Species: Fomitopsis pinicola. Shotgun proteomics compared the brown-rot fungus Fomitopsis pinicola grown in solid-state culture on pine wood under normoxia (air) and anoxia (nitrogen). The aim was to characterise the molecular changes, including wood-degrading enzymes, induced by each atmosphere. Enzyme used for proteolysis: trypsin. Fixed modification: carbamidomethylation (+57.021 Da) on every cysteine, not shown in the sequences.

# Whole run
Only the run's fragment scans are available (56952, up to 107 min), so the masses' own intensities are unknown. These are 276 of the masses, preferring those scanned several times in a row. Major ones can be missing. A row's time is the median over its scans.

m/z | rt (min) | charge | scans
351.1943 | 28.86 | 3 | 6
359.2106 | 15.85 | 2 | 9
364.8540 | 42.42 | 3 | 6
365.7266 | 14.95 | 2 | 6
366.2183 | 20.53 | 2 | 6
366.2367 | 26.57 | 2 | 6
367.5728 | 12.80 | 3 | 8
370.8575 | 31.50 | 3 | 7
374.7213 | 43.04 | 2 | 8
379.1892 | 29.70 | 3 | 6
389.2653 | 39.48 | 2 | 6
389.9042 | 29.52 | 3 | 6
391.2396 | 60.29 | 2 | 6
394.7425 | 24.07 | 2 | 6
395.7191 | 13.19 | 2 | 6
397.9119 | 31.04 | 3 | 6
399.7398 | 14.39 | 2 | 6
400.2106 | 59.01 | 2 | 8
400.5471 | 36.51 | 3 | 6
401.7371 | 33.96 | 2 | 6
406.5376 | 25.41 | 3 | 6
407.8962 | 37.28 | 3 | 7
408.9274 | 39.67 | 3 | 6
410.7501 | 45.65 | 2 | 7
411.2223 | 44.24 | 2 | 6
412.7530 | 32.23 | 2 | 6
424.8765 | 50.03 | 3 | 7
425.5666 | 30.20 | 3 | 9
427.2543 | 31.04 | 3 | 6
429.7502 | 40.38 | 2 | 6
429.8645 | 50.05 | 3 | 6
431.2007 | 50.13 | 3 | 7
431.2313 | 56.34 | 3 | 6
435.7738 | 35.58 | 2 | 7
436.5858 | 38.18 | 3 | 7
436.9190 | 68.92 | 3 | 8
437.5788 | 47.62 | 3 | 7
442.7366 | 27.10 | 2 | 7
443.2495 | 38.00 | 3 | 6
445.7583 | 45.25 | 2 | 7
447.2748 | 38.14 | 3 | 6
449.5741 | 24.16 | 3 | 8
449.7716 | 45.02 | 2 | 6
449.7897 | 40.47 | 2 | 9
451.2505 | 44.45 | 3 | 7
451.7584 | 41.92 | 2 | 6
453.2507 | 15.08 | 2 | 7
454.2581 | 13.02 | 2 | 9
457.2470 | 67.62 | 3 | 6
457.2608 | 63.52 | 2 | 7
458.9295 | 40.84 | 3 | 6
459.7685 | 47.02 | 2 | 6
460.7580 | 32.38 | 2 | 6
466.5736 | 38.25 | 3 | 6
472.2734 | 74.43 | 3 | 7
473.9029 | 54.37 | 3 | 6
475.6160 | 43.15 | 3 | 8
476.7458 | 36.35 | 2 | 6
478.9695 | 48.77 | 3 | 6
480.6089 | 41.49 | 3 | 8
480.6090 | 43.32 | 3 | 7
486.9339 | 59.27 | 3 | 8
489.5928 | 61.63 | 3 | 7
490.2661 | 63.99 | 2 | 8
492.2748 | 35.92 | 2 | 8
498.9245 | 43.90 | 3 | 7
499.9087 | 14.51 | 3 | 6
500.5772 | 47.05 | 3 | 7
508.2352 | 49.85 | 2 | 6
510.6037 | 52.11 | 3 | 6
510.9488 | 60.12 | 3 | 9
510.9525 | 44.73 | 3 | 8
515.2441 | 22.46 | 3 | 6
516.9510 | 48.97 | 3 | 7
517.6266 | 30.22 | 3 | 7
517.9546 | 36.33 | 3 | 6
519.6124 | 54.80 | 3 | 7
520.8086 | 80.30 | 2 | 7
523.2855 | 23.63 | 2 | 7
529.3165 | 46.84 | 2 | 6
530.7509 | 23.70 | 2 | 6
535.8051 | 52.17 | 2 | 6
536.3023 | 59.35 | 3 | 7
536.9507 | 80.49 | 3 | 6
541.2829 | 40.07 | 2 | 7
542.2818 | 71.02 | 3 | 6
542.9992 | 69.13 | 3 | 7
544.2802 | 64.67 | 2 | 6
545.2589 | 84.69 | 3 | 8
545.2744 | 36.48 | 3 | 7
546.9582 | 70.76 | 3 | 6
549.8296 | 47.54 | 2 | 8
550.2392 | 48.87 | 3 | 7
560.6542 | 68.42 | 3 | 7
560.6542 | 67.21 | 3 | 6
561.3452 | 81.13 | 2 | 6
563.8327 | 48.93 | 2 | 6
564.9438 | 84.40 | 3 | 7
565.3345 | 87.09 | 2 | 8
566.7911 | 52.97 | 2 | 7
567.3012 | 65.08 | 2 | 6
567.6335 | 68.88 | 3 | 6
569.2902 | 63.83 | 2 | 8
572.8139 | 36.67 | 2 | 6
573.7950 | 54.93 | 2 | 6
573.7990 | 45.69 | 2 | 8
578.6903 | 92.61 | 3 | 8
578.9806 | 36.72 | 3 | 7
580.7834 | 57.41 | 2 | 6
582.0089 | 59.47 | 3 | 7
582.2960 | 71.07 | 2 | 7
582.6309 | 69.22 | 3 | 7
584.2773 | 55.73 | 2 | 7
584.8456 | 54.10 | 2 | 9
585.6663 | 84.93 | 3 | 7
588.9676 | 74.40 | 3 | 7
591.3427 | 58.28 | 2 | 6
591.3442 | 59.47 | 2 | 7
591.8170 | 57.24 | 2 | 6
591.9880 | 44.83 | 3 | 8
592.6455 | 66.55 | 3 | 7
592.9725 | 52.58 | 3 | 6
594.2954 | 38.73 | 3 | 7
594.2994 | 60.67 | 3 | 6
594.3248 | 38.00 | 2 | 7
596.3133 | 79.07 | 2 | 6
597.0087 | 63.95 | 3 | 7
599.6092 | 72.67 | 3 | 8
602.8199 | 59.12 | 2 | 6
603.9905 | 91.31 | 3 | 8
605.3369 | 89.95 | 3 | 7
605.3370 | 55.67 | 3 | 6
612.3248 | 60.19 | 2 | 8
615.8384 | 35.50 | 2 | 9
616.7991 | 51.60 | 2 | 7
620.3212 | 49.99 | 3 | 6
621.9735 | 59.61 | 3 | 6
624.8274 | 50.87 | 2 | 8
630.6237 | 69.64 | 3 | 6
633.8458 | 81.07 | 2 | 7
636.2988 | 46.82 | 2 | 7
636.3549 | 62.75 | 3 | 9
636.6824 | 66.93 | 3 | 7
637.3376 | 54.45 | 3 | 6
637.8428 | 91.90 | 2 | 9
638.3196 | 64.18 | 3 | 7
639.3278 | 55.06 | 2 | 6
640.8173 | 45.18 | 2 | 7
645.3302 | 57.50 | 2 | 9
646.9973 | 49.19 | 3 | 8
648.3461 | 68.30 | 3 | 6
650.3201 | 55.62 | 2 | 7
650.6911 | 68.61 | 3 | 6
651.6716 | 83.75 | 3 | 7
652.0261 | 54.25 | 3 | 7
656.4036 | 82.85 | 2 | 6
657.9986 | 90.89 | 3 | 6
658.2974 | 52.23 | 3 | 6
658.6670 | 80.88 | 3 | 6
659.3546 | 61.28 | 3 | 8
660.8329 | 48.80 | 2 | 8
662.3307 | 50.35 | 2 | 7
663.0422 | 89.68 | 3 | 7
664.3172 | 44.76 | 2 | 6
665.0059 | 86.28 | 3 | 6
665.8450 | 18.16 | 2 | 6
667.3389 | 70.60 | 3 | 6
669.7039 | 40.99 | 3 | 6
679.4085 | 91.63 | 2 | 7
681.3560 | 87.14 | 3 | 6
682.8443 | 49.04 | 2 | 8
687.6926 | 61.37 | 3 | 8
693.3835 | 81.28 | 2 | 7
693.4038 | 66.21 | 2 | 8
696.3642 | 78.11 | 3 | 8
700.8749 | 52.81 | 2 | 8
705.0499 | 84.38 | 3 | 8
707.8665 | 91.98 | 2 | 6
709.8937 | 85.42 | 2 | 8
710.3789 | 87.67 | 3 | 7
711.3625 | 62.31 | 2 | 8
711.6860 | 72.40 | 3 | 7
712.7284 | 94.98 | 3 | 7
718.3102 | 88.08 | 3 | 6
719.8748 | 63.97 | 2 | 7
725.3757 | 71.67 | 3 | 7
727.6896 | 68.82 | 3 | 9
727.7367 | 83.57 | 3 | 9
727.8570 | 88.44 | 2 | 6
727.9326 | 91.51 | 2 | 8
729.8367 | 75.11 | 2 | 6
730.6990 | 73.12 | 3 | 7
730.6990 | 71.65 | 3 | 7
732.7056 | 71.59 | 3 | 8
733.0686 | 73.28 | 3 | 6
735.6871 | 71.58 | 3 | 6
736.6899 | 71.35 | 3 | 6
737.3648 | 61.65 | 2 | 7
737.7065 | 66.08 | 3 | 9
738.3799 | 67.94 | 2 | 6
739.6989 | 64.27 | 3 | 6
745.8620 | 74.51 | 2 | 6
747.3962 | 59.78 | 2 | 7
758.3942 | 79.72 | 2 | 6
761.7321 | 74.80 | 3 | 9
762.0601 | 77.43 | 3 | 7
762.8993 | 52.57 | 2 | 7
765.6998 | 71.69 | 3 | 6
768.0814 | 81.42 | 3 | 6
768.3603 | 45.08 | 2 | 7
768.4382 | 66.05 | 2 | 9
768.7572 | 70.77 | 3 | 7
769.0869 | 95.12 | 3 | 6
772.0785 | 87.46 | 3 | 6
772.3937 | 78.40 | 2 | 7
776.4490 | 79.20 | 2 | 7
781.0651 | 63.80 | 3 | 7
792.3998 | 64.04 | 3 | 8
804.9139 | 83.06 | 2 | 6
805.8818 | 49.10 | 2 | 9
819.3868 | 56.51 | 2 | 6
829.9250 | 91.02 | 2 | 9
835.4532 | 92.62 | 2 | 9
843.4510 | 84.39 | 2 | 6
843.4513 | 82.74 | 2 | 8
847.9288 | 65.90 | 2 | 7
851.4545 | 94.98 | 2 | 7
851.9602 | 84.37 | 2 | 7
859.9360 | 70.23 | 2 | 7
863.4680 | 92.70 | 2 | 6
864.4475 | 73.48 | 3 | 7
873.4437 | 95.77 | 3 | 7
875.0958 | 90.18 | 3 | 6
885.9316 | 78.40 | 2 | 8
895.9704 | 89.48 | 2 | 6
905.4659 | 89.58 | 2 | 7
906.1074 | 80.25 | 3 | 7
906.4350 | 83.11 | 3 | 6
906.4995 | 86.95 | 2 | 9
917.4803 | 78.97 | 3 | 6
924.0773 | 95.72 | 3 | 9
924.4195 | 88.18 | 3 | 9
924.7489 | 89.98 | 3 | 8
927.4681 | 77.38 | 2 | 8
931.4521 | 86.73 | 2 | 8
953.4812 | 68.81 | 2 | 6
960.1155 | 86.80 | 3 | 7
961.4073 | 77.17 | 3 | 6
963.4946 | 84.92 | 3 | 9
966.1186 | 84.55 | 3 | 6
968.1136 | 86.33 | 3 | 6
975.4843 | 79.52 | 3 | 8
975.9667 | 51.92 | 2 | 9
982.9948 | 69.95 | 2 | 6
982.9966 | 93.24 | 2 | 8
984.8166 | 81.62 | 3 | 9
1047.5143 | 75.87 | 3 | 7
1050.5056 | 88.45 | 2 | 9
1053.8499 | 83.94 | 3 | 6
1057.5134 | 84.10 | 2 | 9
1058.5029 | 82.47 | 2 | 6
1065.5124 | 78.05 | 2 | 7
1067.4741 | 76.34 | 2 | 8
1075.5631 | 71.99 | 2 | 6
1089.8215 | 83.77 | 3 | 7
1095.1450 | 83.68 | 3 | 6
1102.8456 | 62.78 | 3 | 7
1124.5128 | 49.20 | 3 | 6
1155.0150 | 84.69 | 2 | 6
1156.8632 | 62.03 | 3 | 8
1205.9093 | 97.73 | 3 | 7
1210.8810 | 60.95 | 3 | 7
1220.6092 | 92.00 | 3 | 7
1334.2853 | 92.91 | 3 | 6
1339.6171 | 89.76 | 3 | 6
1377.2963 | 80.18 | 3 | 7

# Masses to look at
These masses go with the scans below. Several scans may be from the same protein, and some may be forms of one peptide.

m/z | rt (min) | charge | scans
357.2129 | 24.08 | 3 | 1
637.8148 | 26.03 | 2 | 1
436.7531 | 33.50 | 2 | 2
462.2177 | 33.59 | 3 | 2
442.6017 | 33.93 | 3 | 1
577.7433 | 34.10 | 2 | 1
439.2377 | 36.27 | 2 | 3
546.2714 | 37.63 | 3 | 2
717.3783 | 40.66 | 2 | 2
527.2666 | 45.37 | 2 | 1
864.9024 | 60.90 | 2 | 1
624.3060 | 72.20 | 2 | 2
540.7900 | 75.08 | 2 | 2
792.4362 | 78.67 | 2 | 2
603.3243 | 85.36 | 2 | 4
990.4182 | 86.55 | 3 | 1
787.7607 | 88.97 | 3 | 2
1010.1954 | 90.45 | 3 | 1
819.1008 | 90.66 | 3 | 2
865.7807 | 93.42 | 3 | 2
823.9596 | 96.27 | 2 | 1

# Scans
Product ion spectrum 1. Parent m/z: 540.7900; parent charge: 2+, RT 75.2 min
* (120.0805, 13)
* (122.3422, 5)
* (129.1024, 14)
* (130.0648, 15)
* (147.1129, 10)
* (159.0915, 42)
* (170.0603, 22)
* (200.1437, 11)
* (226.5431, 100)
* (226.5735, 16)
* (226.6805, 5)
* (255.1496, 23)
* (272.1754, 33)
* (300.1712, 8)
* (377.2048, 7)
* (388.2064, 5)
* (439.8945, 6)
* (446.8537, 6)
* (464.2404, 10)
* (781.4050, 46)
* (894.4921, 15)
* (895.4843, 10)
Interpretation: WLGLFSTEK
Estimated probability: 0.99
Source protein: Saccharopine dehydrogenase [NADP(+), L-glutamate-forming] (FOMPIDRAFT_1026538, S8DL08, Fomitopsis schrenkii)
Matched peaks:
120.0805	immonium F
129.1024	y1-H2O
147.1129	y1
159.0915	immonium W
272.1754	a2
300.1712	b2
377.2048	y3
464.2404	y4
781.4050	y7
894.4921	y8

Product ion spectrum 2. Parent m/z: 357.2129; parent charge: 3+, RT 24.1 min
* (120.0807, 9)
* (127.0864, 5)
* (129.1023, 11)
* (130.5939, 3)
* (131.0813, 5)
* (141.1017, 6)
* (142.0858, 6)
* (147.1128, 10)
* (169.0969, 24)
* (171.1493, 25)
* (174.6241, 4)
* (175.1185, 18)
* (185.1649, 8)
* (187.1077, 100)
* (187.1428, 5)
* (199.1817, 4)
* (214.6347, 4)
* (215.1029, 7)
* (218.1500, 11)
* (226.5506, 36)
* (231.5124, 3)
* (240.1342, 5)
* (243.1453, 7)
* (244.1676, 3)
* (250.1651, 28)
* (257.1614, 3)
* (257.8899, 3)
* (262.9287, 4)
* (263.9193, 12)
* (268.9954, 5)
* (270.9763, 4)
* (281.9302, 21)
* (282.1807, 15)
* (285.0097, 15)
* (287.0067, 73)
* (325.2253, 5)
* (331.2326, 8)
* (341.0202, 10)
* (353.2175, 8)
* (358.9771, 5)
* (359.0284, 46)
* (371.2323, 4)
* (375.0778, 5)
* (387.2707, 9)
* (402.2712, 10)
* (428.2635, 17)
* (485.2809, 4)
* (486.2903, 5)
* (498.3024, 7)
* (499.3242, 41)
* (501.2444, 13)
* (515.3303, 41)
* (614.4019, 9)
Interpretation: no reliable match

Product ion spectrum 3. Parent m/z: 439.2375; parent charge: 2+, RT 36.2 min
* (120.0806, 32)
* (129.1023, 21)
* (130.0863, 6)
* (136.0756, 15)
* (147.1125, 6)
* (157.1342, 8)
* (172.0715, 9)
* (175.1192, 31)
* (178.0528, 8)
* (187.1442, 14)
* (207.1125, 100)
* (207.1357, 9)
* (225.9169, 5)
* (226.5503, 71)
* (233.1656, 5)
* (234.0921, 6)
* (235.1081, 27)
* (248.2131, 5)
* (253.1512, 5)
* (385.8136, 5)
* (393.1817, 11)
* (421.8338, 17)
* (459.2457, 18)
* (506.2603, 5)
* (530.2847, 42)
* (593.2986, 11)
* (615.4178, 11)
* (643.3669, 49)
Interpretation: SFLAFHR
Estimated probability: 0.95
Source protein: CNNM transmembrane domain-containing protein (FOMPIDRAFT_1163886, S8E8J1, Fomitopsis schrenkii)
Matched peaks:
120.0806	immonium F
175.1192	y1
207.1125	a2
235.1081	b2
459.2457	y3
530.2847	y4
643.3669	y5

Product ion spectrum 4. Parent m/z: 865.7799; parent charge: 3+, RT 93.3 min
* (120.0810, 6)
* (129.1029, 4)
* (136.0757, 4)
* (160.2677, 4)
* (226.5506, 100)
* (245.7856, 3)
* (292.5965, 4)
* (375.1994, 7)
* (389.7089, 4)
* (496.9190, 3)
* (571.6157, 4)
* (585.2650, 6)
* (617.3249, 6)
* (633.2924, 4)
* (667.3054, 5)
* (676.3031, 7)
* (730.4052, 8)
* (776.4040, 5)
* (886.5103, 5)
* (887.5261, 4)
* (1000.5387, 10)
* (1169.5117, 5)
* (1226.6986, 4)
Interpretation: QGEEPLRDDEISILNGVLELNNK
Estimated probability: 0.90
Source protein: CNNM transmembrane domain-containing protein (FOMPIDRAFT_1163886, S8E8J1, Fomitopsis schrenkii)
Matched peaks:
129.1029	y1-H2O
375.1994	y3
585.2650	b10++
617.3249	y5
633.2924	b11-NH3++
676.3031	b12-H2O++
730.4052	y6
886.5103	y8
1000.5387	y9
1169.5117	b10
1226.6986	y11

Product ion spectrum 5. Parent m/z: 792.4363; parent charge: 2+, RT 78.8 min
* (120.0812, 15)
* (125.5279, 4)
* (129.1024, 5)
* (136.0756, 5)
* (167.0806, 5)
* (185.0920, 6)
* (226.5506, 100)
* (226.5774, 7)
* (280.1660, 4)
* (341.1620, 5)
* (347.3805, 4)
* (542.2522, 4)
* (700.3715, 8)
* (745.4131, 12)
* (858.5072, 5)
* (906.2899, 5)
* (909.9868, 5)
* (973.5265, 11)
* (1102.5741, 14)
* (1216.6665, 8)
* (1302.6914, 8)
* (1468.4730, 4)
Interpretation: LAPSIEDITQVELR
Estimated probability: 0.90
Source protein: phenylalanine--tRNA ligase (FOMPIDRAFT_1026494, S8DIW0, Fomitopsis schrenkii)
Matched peaks:
700.3715	y12++
745.4131	y6
858.5072	y7
973.5265	y8
1102.5741	y9
1302.6914	y11

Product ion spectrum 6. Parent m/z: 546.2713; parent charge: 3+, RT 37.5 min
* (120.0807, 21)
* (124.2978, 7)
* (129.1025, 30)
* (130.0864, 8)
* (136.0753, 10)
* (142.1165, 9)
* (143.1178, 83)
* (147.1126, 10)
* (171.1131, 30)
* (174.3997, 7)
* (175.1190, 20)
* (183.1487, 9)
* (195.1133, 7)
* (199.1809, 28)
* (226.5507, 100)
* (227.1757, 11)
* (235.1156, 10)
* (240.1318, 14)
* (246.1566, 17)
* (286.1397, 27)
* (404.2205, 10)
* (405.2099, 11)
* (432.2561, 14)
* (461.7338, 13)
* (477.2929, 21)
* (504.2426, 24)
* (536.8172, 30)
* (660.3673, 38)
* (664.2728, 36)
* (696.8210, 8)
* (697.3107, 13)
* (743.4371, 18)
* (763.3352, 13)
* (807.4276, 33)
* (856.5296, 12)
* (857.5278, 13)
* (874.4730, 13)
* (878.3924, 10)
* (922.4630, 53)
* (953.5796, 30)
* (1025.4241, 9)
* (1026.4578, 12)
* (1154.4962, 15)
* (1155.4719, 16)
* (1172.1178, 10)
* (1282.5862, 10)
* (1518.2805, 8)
Interpretation: ILQKEFDVCEEAR
Estimated probability: 0.99
Source protein: Phosphatidylglycerol/phosphatidylinositol transfer protein (DAEQUDRAFT_722363, A0A165T0E3, Daedalea quercina)
Matched peaks:
120.0807	immonium F
175.1190	y1
199.1809	a2
227.1757	b2
246.1566	y2
504.2426	y4
664.2728	y5
696.8210	y11-H2O++
697.3107	y11-NH3++
763.3352	y6
874.4730	b7
1025.4241	y8
1154.4962	y9
1282.5862	y10

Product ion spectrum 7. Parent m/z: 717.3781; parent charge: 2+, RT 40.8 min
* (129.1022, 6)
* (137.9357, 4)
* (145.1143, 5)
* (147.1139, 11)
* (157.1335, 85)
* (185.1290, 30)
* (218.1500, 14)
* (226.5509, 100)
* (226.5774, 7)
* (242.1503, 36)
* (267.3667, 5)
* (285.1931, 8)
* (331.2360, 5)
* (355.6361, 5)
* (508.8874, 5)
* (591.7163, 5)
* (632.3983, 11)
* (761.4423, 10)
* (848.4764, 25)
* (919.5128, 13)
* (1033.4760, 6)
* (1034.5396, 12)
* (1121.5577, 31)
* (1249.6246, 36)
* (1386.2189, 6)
Interpretation: AIGASDASESTLIAK
Estimated probability: 0.99
Source protein: Saccharopine dehydrogenase [NADP(+), L-glutamate-forming] (FOMPIDRAFT_1026538, S8DL08, Fomitopsis schrenkii)
Matched peaks:
129.1022	y1-H2O
147.1139	y1
157.1335	a2
185.1290	b2
218.1500	y2
242.1503	b3
331.2360	y3
632.3983	y6
761.4423	y7
848.4764	y8
919.5128	y9
1034.5396	y10
1121.5577	y11
1249.6246	y13

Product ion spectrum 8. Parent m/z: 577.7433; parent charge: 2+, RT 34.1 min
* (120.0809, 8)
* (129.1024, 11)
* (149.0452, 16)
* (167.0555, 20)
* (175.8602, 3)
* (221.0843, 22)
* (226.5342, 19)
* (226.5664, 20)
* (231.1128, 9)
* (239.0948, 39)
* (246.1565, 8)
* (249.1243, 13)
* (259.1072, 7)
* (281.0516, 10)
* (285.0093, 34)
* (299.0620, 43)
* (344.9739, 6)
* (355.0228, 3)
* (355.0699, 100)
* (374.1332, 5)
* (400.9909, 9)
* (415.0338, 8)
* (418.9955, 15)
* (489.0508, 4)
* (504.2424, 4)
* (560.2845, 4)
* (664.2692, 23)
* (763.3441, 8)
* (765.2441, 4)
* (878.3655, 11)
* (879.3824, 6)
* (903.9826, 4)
Relative to scan 6, this peptide measures about 482.32 Da lighter. The peaks in common include scan 6's y2, y4, y5 and y6.
Interpretation: EFDVCEEAR
Estimated probability: 0.99
Source protein: Phosphatidylglycerol/phosphatidylinositol transfer protein (DAEQUDRAFT_722363, A0A165T0E3, Daedalea quercina)
Matched peaks:
120.0809	immonium F
246.1565	y2
249.1243	a2
259.1072	b2-H2O
374.1332	b3-H2O
504.2424	y4
664.2692	y5
763.3441	y6
878.3655	y7

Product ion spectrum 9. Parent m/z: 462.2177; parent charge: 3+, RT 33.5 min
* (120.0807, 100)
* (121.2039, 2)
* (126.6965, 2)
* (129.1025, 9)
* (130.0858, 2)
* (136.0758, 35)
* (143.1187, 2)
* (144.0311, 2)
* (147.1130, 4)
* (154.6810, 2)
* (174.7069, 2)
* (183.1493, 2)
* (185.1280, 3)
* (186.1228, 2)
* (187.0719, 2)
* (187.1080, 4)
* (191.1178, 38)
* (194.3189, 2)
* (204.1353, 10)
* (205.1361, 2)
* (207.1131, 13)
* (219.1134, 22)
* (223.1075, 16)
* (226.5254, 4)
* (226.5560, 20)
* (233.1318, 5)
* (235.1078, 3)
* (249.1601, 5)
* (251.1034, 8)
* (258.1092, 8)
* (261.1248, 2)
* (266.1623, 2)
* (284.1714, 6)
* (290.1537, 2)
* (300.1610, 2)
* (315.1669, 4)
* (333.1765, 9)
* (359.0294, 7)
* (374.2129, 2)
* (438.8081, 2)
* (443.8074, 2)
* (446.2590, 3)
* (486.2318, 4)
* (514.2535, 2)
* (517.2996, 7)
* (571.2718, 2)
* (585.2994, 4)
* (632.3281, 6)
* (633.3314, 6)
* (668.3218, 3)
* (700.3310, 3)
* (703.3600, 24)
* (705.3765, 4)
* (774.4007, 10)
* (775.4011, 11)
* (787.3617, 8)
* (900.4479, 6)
Interpretation: AYSYLSDVSDHK
Estimated probability: 0.99
Source protein: Ribosomal protein L22 (FOMPIDRAFT_1021581, S8EQT1, Fomitopsis schrenkii)
Matched peaks:
129.1025	y1-H2O
130.0858	y1-NH3
136.0758	immonium Y
147.1130	y1
207.1131	a2
235.1078	b2
266.1623	y2-H2O
284.1714	y2
486.2318	y4
585.2994	y5
700.3310	y6
787.3617	y7
900.4479	y8
Looks chimeric with: FAADALEGK (2+), giving y2 204.1353, b2 219.1134, y3 333.1765, y4 446.2590, y5 517.2996, y6 632.3281, y7 703.3600, y8 774.4007

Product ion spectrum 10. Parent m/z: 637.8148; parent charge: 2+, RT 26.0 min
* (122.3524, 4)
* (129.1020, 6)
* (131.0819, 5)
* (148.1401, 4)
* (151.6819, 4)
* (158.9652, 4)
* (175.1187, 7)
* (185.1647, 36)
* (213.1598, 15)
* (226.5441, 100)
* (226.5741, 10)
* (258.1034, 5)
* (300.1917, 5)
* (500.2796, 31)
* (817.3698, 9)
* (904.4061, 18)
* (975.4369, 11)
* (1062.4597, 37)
Interpretation: VLSASSDDPVER
Estimated probability: 0.99
Source protein: CNNM transmembrane domain-containing protein (FOMPIDRAFT_1163886, S8E8J1, Fomitopsis schrenkii)
Matched peaks:
175.1187	y1
185.1647	a2
213.1598	b2
300.1917	b3
500.2796	y4
817.3698	y7
904.4061	y8
975.4369	y9
1062.4597	y10

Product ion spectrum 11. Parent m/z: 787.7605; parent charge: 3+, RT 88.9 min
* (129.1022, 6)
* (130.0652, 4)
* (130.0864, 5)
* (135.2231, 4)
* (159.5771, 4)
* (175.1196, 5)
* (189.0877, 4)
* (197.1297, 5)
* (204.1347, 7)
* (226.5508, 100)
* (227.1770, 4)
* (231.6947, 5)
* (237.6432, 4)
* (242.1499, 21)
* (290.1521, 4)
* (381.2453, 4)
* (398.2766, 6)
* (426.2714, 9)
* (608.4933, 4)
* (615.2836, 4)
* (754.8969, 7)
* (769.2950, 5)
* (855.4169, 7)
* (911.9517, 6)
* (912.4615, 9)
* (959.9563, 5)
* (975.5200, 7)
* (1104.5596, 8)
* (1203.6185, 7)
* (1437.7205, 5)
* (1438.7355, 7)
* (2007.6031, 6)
Interpretation: GALLALLNSASFVEGGKEVSVDGK
Estimated probability: 0.90
Source protein: Saccharopine dehydrogenase [NADP(+), L-glutamate-forming] (FOMPIDRAFT_1026538, S8DL08, Fomitopsis schrenkii)
Matched peaks:
129.1022	y1-H2O
130.0864	y1-NH3
204.1347	y2
242.1499	b3
398.2766	a5
426.2714	b5
754.8969	y15++
855.4169	y17++
911.9517	y18++
912.4615	y18++ iso1
975.5200	y10
1104.5596	y11
1203.6185	y12
1437.7205	y14
1438.7355	y14 iso1

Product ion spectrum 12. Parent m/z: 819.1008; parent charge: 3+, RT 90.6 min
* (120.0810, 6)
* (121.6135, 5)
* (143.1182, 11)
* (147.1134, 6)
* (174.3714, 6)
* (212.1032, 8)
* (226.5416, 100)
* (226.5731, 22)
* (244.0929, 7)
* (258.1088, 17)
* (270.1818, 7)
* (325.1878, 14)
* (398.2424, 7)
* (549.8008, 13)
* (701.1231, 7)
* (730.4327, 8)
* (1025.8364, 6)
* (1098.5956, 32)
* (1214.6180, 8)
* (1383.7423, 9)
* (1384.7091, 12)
Interpretation: EAGIVVFNEIGLDPGVDHLYAVK
Estimated probability: 0.60
Source protein: Saccharopine dehydrogenase [NADP(+), L-glutamate-forming] (FOMPIDRAFT_1026538, S8DL08, Fomitopsis schrenkii), if the peptide is right
Matched peaks:
120.0810	immonium F
147.1134	y1
258.1088	b3
270.1818	internal GIV
549.8008	y10++
730.4327	y6
1098.5956	y10
1383.7423	y13

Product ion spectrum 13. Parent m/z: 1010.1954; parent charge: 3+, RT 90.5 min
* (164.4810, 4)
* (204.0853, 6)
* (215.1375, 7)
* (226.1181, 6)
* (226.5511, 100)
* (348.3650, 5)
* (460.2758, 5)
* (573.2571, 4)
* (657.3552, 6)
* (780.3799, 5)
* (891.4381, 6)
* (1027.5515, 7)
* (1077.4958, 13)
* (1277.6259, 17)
Interpretation: TLATAQALAADLPQTTAISLDASNTEALEK
Estimated probability: 0.60
Source protein: Saccharopine dehydrogenase [NADP(+), L-glutamate-forming] (FOMPIDRAFT_1026538, S8DL08, Fomitopsis schrenkii), if the peptide is right
Matched peaks:
215.1375	b2
460.2758	y4
657.3552	b7
891.4381	y8
1027.5515	b11
1077.4958	y10
1277.6259	y12

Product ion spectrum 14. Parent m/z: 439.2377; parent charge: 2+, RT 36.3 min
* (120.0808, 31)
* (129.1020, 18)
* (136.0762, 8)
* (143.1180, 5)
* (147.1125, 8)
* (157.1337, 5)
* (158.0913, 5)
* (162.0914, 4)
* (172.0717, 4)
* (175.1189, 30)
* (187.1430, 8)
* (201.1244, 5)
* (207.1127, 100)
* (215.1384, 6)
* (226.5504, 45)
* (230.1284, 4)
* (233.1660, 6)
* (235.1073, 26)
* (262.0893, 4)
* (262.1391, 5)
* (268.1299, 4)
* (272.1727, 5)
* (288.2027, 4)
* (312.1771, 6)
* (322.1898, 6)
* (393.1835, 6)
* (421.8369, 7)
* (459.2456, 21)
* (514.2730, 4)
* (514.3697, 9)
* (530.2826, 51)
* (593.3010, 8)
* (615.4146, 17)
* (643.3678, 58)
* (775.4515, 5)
Same precursor as scan 3 and at about the same time. The peaks in common include scan 3's b2, y1, y3, y4 and y5.
Interpretation: SFLAFHR
Estimated probability: 0.99
Source protein: CNNM transmembrane domain-containing protein (FOMPIDRAFT_1163886, S8E8J1, Fomitopsis schrenkii)
Matched peaks:
120.0808	immonium F
158.0913	y1-NH3
175.1189	y1
207.1127	a2
235.1073	b2
312.1771	y2
322.1898	y5++
459.2456	y3
530.2826	y4
643.3678	y5

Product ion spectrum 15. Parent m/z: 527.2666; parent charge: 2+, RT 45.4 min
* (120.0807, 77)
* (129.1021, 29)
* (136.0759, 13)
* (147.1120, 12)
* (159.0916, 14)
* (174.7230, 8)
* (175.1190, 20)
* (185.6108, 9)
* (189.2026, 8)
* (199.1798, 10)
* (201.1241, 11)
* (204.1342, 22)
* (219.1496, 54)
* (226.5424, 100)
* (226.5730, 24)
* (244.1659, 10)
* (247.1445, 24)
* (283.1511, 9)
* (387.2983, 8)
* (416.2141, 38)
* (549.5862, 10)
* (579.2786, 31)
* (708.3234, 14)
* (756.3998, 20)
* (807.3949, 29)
Interpretation: FVVEYPDGK
Estimated probability: 0.99
Source protein: Saccharopine dehydrogenase [NADP(+), L-glutamate-forming] (FOMPIDRAFT_1026538, S8DL08, Fomitopsis schrenkii)
Matched peaks:
120.0807	immonium F
129.1021	y1-H2O
136.0759	immonium Y
147.1120	y1
204.1342	y2
219.1496	a2
247.1445	b2
416.2141	y4
579.2786	y5
708.3234	y6
807.3949	y7

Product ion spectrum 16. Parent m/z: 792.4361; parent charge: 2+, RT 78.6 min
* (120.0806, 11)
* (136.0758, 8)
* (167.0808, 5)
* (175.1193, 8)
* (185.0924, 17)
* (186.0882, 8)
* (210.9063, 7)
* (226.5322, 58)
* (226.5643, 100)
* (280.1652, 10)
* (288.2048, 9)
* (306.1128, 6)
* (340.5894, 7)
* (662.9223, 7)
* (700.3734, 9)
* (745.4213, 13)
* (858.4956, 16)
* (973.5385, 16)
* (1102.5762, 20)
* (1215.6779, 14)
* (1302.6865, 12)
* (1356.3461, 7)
The same precursor as scan 5 and at about the same time. The peaks in common include scan 5's y6, y7, y8, y9, y11 and y12++.
Interpretation: LAPSIEDITQVELR
Estimated probability: 0.99
Source protein: phenylalanine--tRNA ligase (FOMPIDRAFT_1026494, S8DIW0, Fomitopsis schrenkii)
Matched peaks:
175.1193	y1
288.2048	y2
700.3734	y12++
745.4213	y6
858.4956	y7
973.5385	y8
1102.5762	y9
1215.6779	y10
1302.6865	y11

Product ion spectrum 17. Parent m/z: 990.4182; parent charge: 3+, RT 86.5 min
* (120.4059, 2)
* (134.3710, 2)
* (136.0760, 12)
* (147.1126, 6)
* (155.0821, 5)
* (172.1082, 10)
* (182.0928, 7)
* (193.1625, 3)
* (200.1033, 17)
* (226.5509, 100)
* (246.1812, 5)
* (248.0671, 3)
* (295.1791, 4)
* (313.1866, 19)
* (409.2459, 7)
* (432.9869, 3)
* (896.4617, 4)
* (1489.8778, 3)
Interpretation: no peptide assigned

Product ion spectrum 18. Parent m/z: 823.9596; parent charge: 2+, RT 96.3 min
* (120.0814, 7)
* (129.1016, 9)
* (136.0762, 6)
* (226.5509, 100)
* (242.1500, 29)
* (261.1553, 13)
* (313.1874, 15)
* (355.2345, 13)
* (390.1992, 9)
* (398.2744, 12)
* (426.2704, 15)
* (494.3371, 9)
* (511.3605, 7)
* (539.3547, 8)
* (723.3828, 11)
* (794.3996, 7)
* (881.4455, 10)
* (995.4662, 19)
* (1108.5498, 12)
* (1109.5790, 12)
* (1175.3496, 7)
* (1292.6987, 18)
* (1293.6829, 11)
Against scan 11, this peptide measures about 714.36 Da lighter. The peaks in common include scan 11's b3 and b5. Moved by the same mass: scan 11's y11 to 390.1992 (y4 here).
Interpretation: GALLALLNSASFVEGGK
Estimated probability: 0.99
Source protein: Saccharopine dehydrogenase [NADP(+), L-glutamate-forming] (FOMPIDRAFT_1026538, S8DL08, Fomitopsis schrenkii)
Matched peaks:
120.0814	immonium F
129.1016	y1-H2O
242.1500	b3
261.1553	y3
355.2345	b4
390.1992	y4
398.2744	a5
426.2704	b5
511.3605	a6
539.3547	b6
794.3996	y8
881.4455	y9
995.4662	y10
1108.5498	y11
1292.6987	y13

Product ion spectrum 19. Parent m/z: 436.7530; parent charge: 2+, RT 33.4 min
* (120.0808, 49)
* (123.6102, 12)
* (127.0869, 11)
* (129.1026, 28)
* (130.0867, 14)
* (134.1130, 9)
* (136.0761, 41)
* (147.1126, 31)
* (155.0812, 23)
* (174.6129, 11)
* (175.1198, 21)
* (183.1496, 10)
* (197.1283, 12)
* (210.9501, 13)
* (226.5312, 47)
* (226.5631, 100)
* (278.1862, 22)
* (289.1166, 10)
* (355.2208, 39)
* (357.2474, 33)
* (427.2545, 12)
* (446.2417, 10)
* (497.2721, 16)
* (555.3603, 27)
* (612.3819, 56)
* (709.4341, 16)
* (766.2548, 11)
Interpretation: no peptide assigned

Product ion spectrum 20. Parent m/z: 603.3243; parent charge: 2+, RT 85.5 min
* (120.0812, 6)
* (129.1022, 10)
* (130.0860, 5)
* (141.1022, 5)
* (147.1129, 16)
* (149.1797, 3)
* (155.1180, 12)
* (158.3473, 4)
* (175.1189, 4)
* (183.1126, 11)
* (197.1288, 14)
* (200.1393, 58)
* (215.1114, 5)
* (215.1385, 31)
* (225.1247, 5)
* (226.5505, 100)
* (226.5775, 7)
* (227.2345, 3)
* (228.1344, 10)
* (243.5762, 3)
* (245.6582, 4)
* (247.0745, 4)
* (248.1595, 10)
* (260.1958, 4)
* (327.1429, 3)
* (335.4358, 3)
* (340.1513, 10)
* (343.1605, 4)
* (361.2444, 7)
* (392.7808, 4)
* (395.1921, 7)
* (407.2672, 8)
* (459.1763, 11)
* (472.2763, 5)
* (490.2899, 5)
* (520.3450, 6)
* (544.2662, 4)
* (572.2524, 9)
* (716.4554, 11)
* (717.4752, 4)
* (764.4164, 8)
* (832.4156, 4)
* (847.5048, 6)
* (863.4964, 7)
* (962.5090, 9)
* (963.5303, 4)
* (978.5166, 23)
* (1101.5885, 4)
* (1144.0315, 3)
Interpretation: NIDVEDLFIK
Estimated probability: 0.99
Source protein: Ribosomal protein L22 (FOMPIDRAFT_1021581, S8EQT1, Fomitopsis schrenkii)
Matched peaks:
120.0812	immonium F
129.1022	y1-H2O
130.0860	y1-NH3
147.1129	y1
200.1393	a2
228.1344	b2
260.1958	y2
343.1605	b3
407.2672	y3
520.3450	y4
764.4164	y6
863.4964	y7
978.5166	y8

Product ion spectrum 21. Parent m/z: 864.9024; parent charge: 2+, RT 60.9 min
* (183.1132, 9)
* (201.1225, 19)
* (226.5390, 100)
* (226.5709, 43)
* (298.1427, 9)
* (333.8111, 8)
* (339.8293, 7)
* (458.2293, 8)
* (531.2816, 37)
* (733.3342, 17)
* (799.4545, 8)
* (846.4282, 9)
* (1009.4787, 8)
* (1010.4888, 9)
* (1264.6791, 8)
Interpretation: EVQDTFYLSDPAESK
Estimated probability: 0.90
Source protein: phenylalanine--tRNA ligase (FOMPIDRAFT_1026494, S8DIW0, Fomitopsis schrenkii)
Matched peaks:
201.1225	a2
531.2816	y5
733.3342	y7
846.4282	y8
1009.4787	y9
1010.4888	y9 iso1

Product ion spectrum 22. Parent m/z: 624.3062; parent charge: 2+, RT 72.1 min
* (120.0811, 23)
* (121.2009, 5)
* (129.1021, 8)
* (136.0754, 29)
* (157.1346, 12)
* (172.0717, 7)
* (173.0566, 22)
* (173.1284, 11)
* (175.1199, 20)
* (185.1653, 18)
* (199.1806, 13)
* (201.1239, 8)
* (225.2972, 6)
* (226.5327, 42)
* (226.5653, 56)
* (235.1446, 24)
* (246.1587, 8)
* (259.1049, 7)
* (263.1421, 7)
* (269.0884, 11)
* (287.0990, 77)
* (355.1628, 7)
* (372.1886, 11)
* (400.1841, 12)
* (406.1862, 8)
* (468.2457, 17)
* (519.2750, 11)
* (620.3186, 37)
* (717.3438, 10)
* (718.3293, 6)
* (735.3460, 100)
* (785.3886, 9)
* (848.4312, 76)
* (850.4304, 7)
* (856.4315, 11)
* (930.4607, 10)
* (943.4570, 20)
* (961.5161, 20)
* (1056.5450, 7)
Interpretation: DGNLLDTLCAR
Estimated probability: 0.99
Source protein: Saccharopine dehydrogenase [NADP(+), L-glutamate-forming] (FOMPIDRAFT_1026538, S8DL08, Fomitopsis schrenkii)
Matched peaks:
172.0717	internal GN
173.0566	b2
175.1199	y1
246.1587	y2
259.1049	a3
269.0884	b3-H2O
287.0990	b3
372.1886	a4
400.1841	b4
406.1862	y3
519.2750	y4
620.3186	y5
717.3438	y6-H2O
718.3293	y6-NH3
735.3460	y6
848.4312	y7
961.5161	y8

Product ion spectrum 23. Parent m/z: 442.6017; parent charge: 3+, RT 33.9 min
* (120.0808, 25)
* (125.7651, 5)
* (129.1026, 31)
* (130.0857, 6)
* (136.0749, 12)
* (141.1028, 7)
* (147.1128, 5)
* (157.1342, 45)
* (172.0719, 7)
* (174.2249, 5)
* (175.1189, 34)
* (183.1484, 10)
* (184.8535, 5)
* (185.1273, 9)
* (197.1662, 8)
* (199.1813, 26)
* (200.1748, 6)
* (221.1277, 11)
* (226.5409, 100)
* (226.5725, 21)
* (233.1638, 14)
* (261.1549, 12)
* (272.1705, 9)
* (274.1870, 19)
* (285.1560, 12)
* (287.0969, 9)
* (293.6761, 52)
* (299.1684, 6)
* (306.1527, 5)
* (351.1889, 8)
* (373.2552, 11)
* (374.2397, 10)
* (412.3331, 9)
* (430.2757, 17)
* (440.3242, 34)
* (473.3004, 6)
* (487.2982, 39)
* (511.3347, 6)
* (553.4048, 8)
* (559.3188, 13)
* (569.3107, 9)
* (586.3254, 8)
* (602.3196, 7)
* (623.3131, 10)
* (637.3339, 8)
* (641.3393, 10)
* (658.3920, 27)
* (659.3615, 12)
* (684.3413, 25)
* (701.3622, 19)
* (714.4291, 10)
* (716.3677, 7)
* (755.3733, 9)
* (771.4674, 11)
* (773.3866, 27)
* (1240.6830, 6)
Interpretation: KVLVIGGGDGGVVR
Estimated probability: 0.99
Source protein: Saccharopine dehydrogenase [NADP(+), L-glutamate-forming] (FOMPIDRAFT_1026538, S8DL08, Fomitopsis schrenkii)
Matched peaks:
172.0719	internal GGG
175.1189	y1
200.1748	a2
274.1870	y2
285.1560	internal IGGG
287.0969	internal GGGD
373.2552	y3
430.2757	y4
440.3242	b4
487.2982	y5
553.4048	b5
602.3196	y6
641.3393	y7-H2O
716.3677	y8
755.3733	y9-H2O
773.3866	y9

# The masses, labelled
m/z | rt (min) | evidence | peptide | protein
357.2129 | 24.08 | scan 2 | unknown | -
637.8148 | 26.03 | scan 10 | VLSASSDDPVER | CNNM transmembrane domain-containing protein (S8E8J1)
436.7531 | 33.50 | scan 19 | unknown | -
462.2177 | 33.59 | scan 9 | AYSYLSDVSDHK | Ribosomal protein L22 (S8EQT1)
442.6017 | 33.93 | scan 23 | KVLVIGGGDGGVVR | Saccharopine dehydrogenase [NADP(+), L-glutamate-forming] (S8DL08)
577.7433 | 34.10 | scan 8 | EFDVCEEAR | Phosphatidylglycerol/phosphatidylinositol transfer protein (A0A165T0E3)
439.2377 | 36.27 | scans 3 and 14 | SFLAFHR | CNNM transmembrane domain-containing protein (S8E8J1)
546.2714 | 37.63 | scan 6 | ILQKEFDVCEEAR | Phosphatidylglycerol/phosphatidylinositol transfer protein (A0A165T0E3)
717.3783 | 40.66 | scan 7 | AIGASDASESTLIAK | Saccharopine dehydrogenase [NADP(+), L-glutamate-forming] (S8DL08)
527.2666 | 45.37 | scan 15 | FVVEYPDGK | Saccharopine dehydrogenase [NADP(+), L-glutamate-forming] (S8DL08)
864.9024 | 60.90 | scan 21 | EVQDTFYLSDPAESK | phenylalanine--tRNA ligase (S8DIW0)
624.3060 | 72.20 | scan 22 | DGNLLDTLCAR | Saccharopine dehydrogenase [NADP(+), L-glutamate-forming] (S8DL08)
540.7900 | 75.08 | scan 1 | WLGLFSTEK | Saccharopine dehydrogenase [NADP(+), L-glutamate-forming] (S8DL08)
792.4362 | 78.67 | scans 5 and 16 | LAPSIEDITQVELR | phenylalanine--tRNA ligase (S8DIW0)
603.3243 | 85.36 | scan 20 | NIDVEDLFIK | Ribosomal protein L22 (S8EQT1)
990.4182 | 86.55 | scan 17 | unknown | -
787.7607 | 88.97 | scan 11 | GALLALLNSASFVEGGKEVSVDGK | Saccharopine dehydrogenase [NADP(+), L-glutamate-forming] (S8DL08)
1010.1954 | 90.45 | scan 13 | TLATAQALAADLPQTTAISLDASNTEALEK (uncertain) | Saccharopine dehydrogenase [NADP(+), L-glutamate-forming] (S8DL08), if the peptide is right
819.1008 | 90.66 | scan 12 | EAGIVVFNEIGLDPGVDHLYAVK (uncertain) | Saccharopine dehydrogenase [NADP(+), L-glutamate-forming] (S8DL08), if the peptide is right
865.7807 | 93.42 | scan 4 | QGEEPLRDDEISILNGVLELNNK | CNNM transmembrane domain-containing protein (S8E8J1)
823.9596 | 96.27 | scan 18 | GALLALLNSASFVEGGK | Saccharopine dehydrogenase [NADP(+), L-glutamate-forming] (S8DL08)

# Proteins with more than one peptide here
- Scans 1, 7, 11, 15, 18, 22 and 23: 7 peptides of Saccharopine dehydrogenase [NADP(+), L-glutamate-forming] (FOMPIDRAFT_1026538, S8DL08, Fomitopsis schrenkii). These scans cover residues 89-102, 479-502, 586-600, 622-630, 635-645 and 666-674 of its 747 residues. Scans 12 and 13 may belong here too.
- Scans 3, 4, 10 and 14: 3 peptides of CNNM transmembrane domain-containing protein (FOMPIDRAFT_1163886, S8E8J1, Fomitopsis schrenkii). These scans cover residues 76-87 and 202-231 of its 486 residues.
- Scans 5, 16 and 21: 2 peptides of phenylalanine--tRNA ligase (FOMPIDRAFT_1026494, S8DIW0, Fomitopsis schrenkii). These scans cover residues 135-148 and 279-293 of its 529 residues.
- Scans 6 and 8: 2 peptides of Phosphatidylglycerol/phosphatidylinositol transfer protein (DAEQUDRAFT_722363, A0A165T0E3, Daedalea quercina). These scans cover residues 30-42 of its 108 residues.
- Scans 9 and 20: 2 peptides of Ribosomal protein L22 (FOMPIDRAFT_1021581, S8EQT1, Fomitopsis schrenkii). These scans cover residues 46-57 and 108-117 of its 191 residues.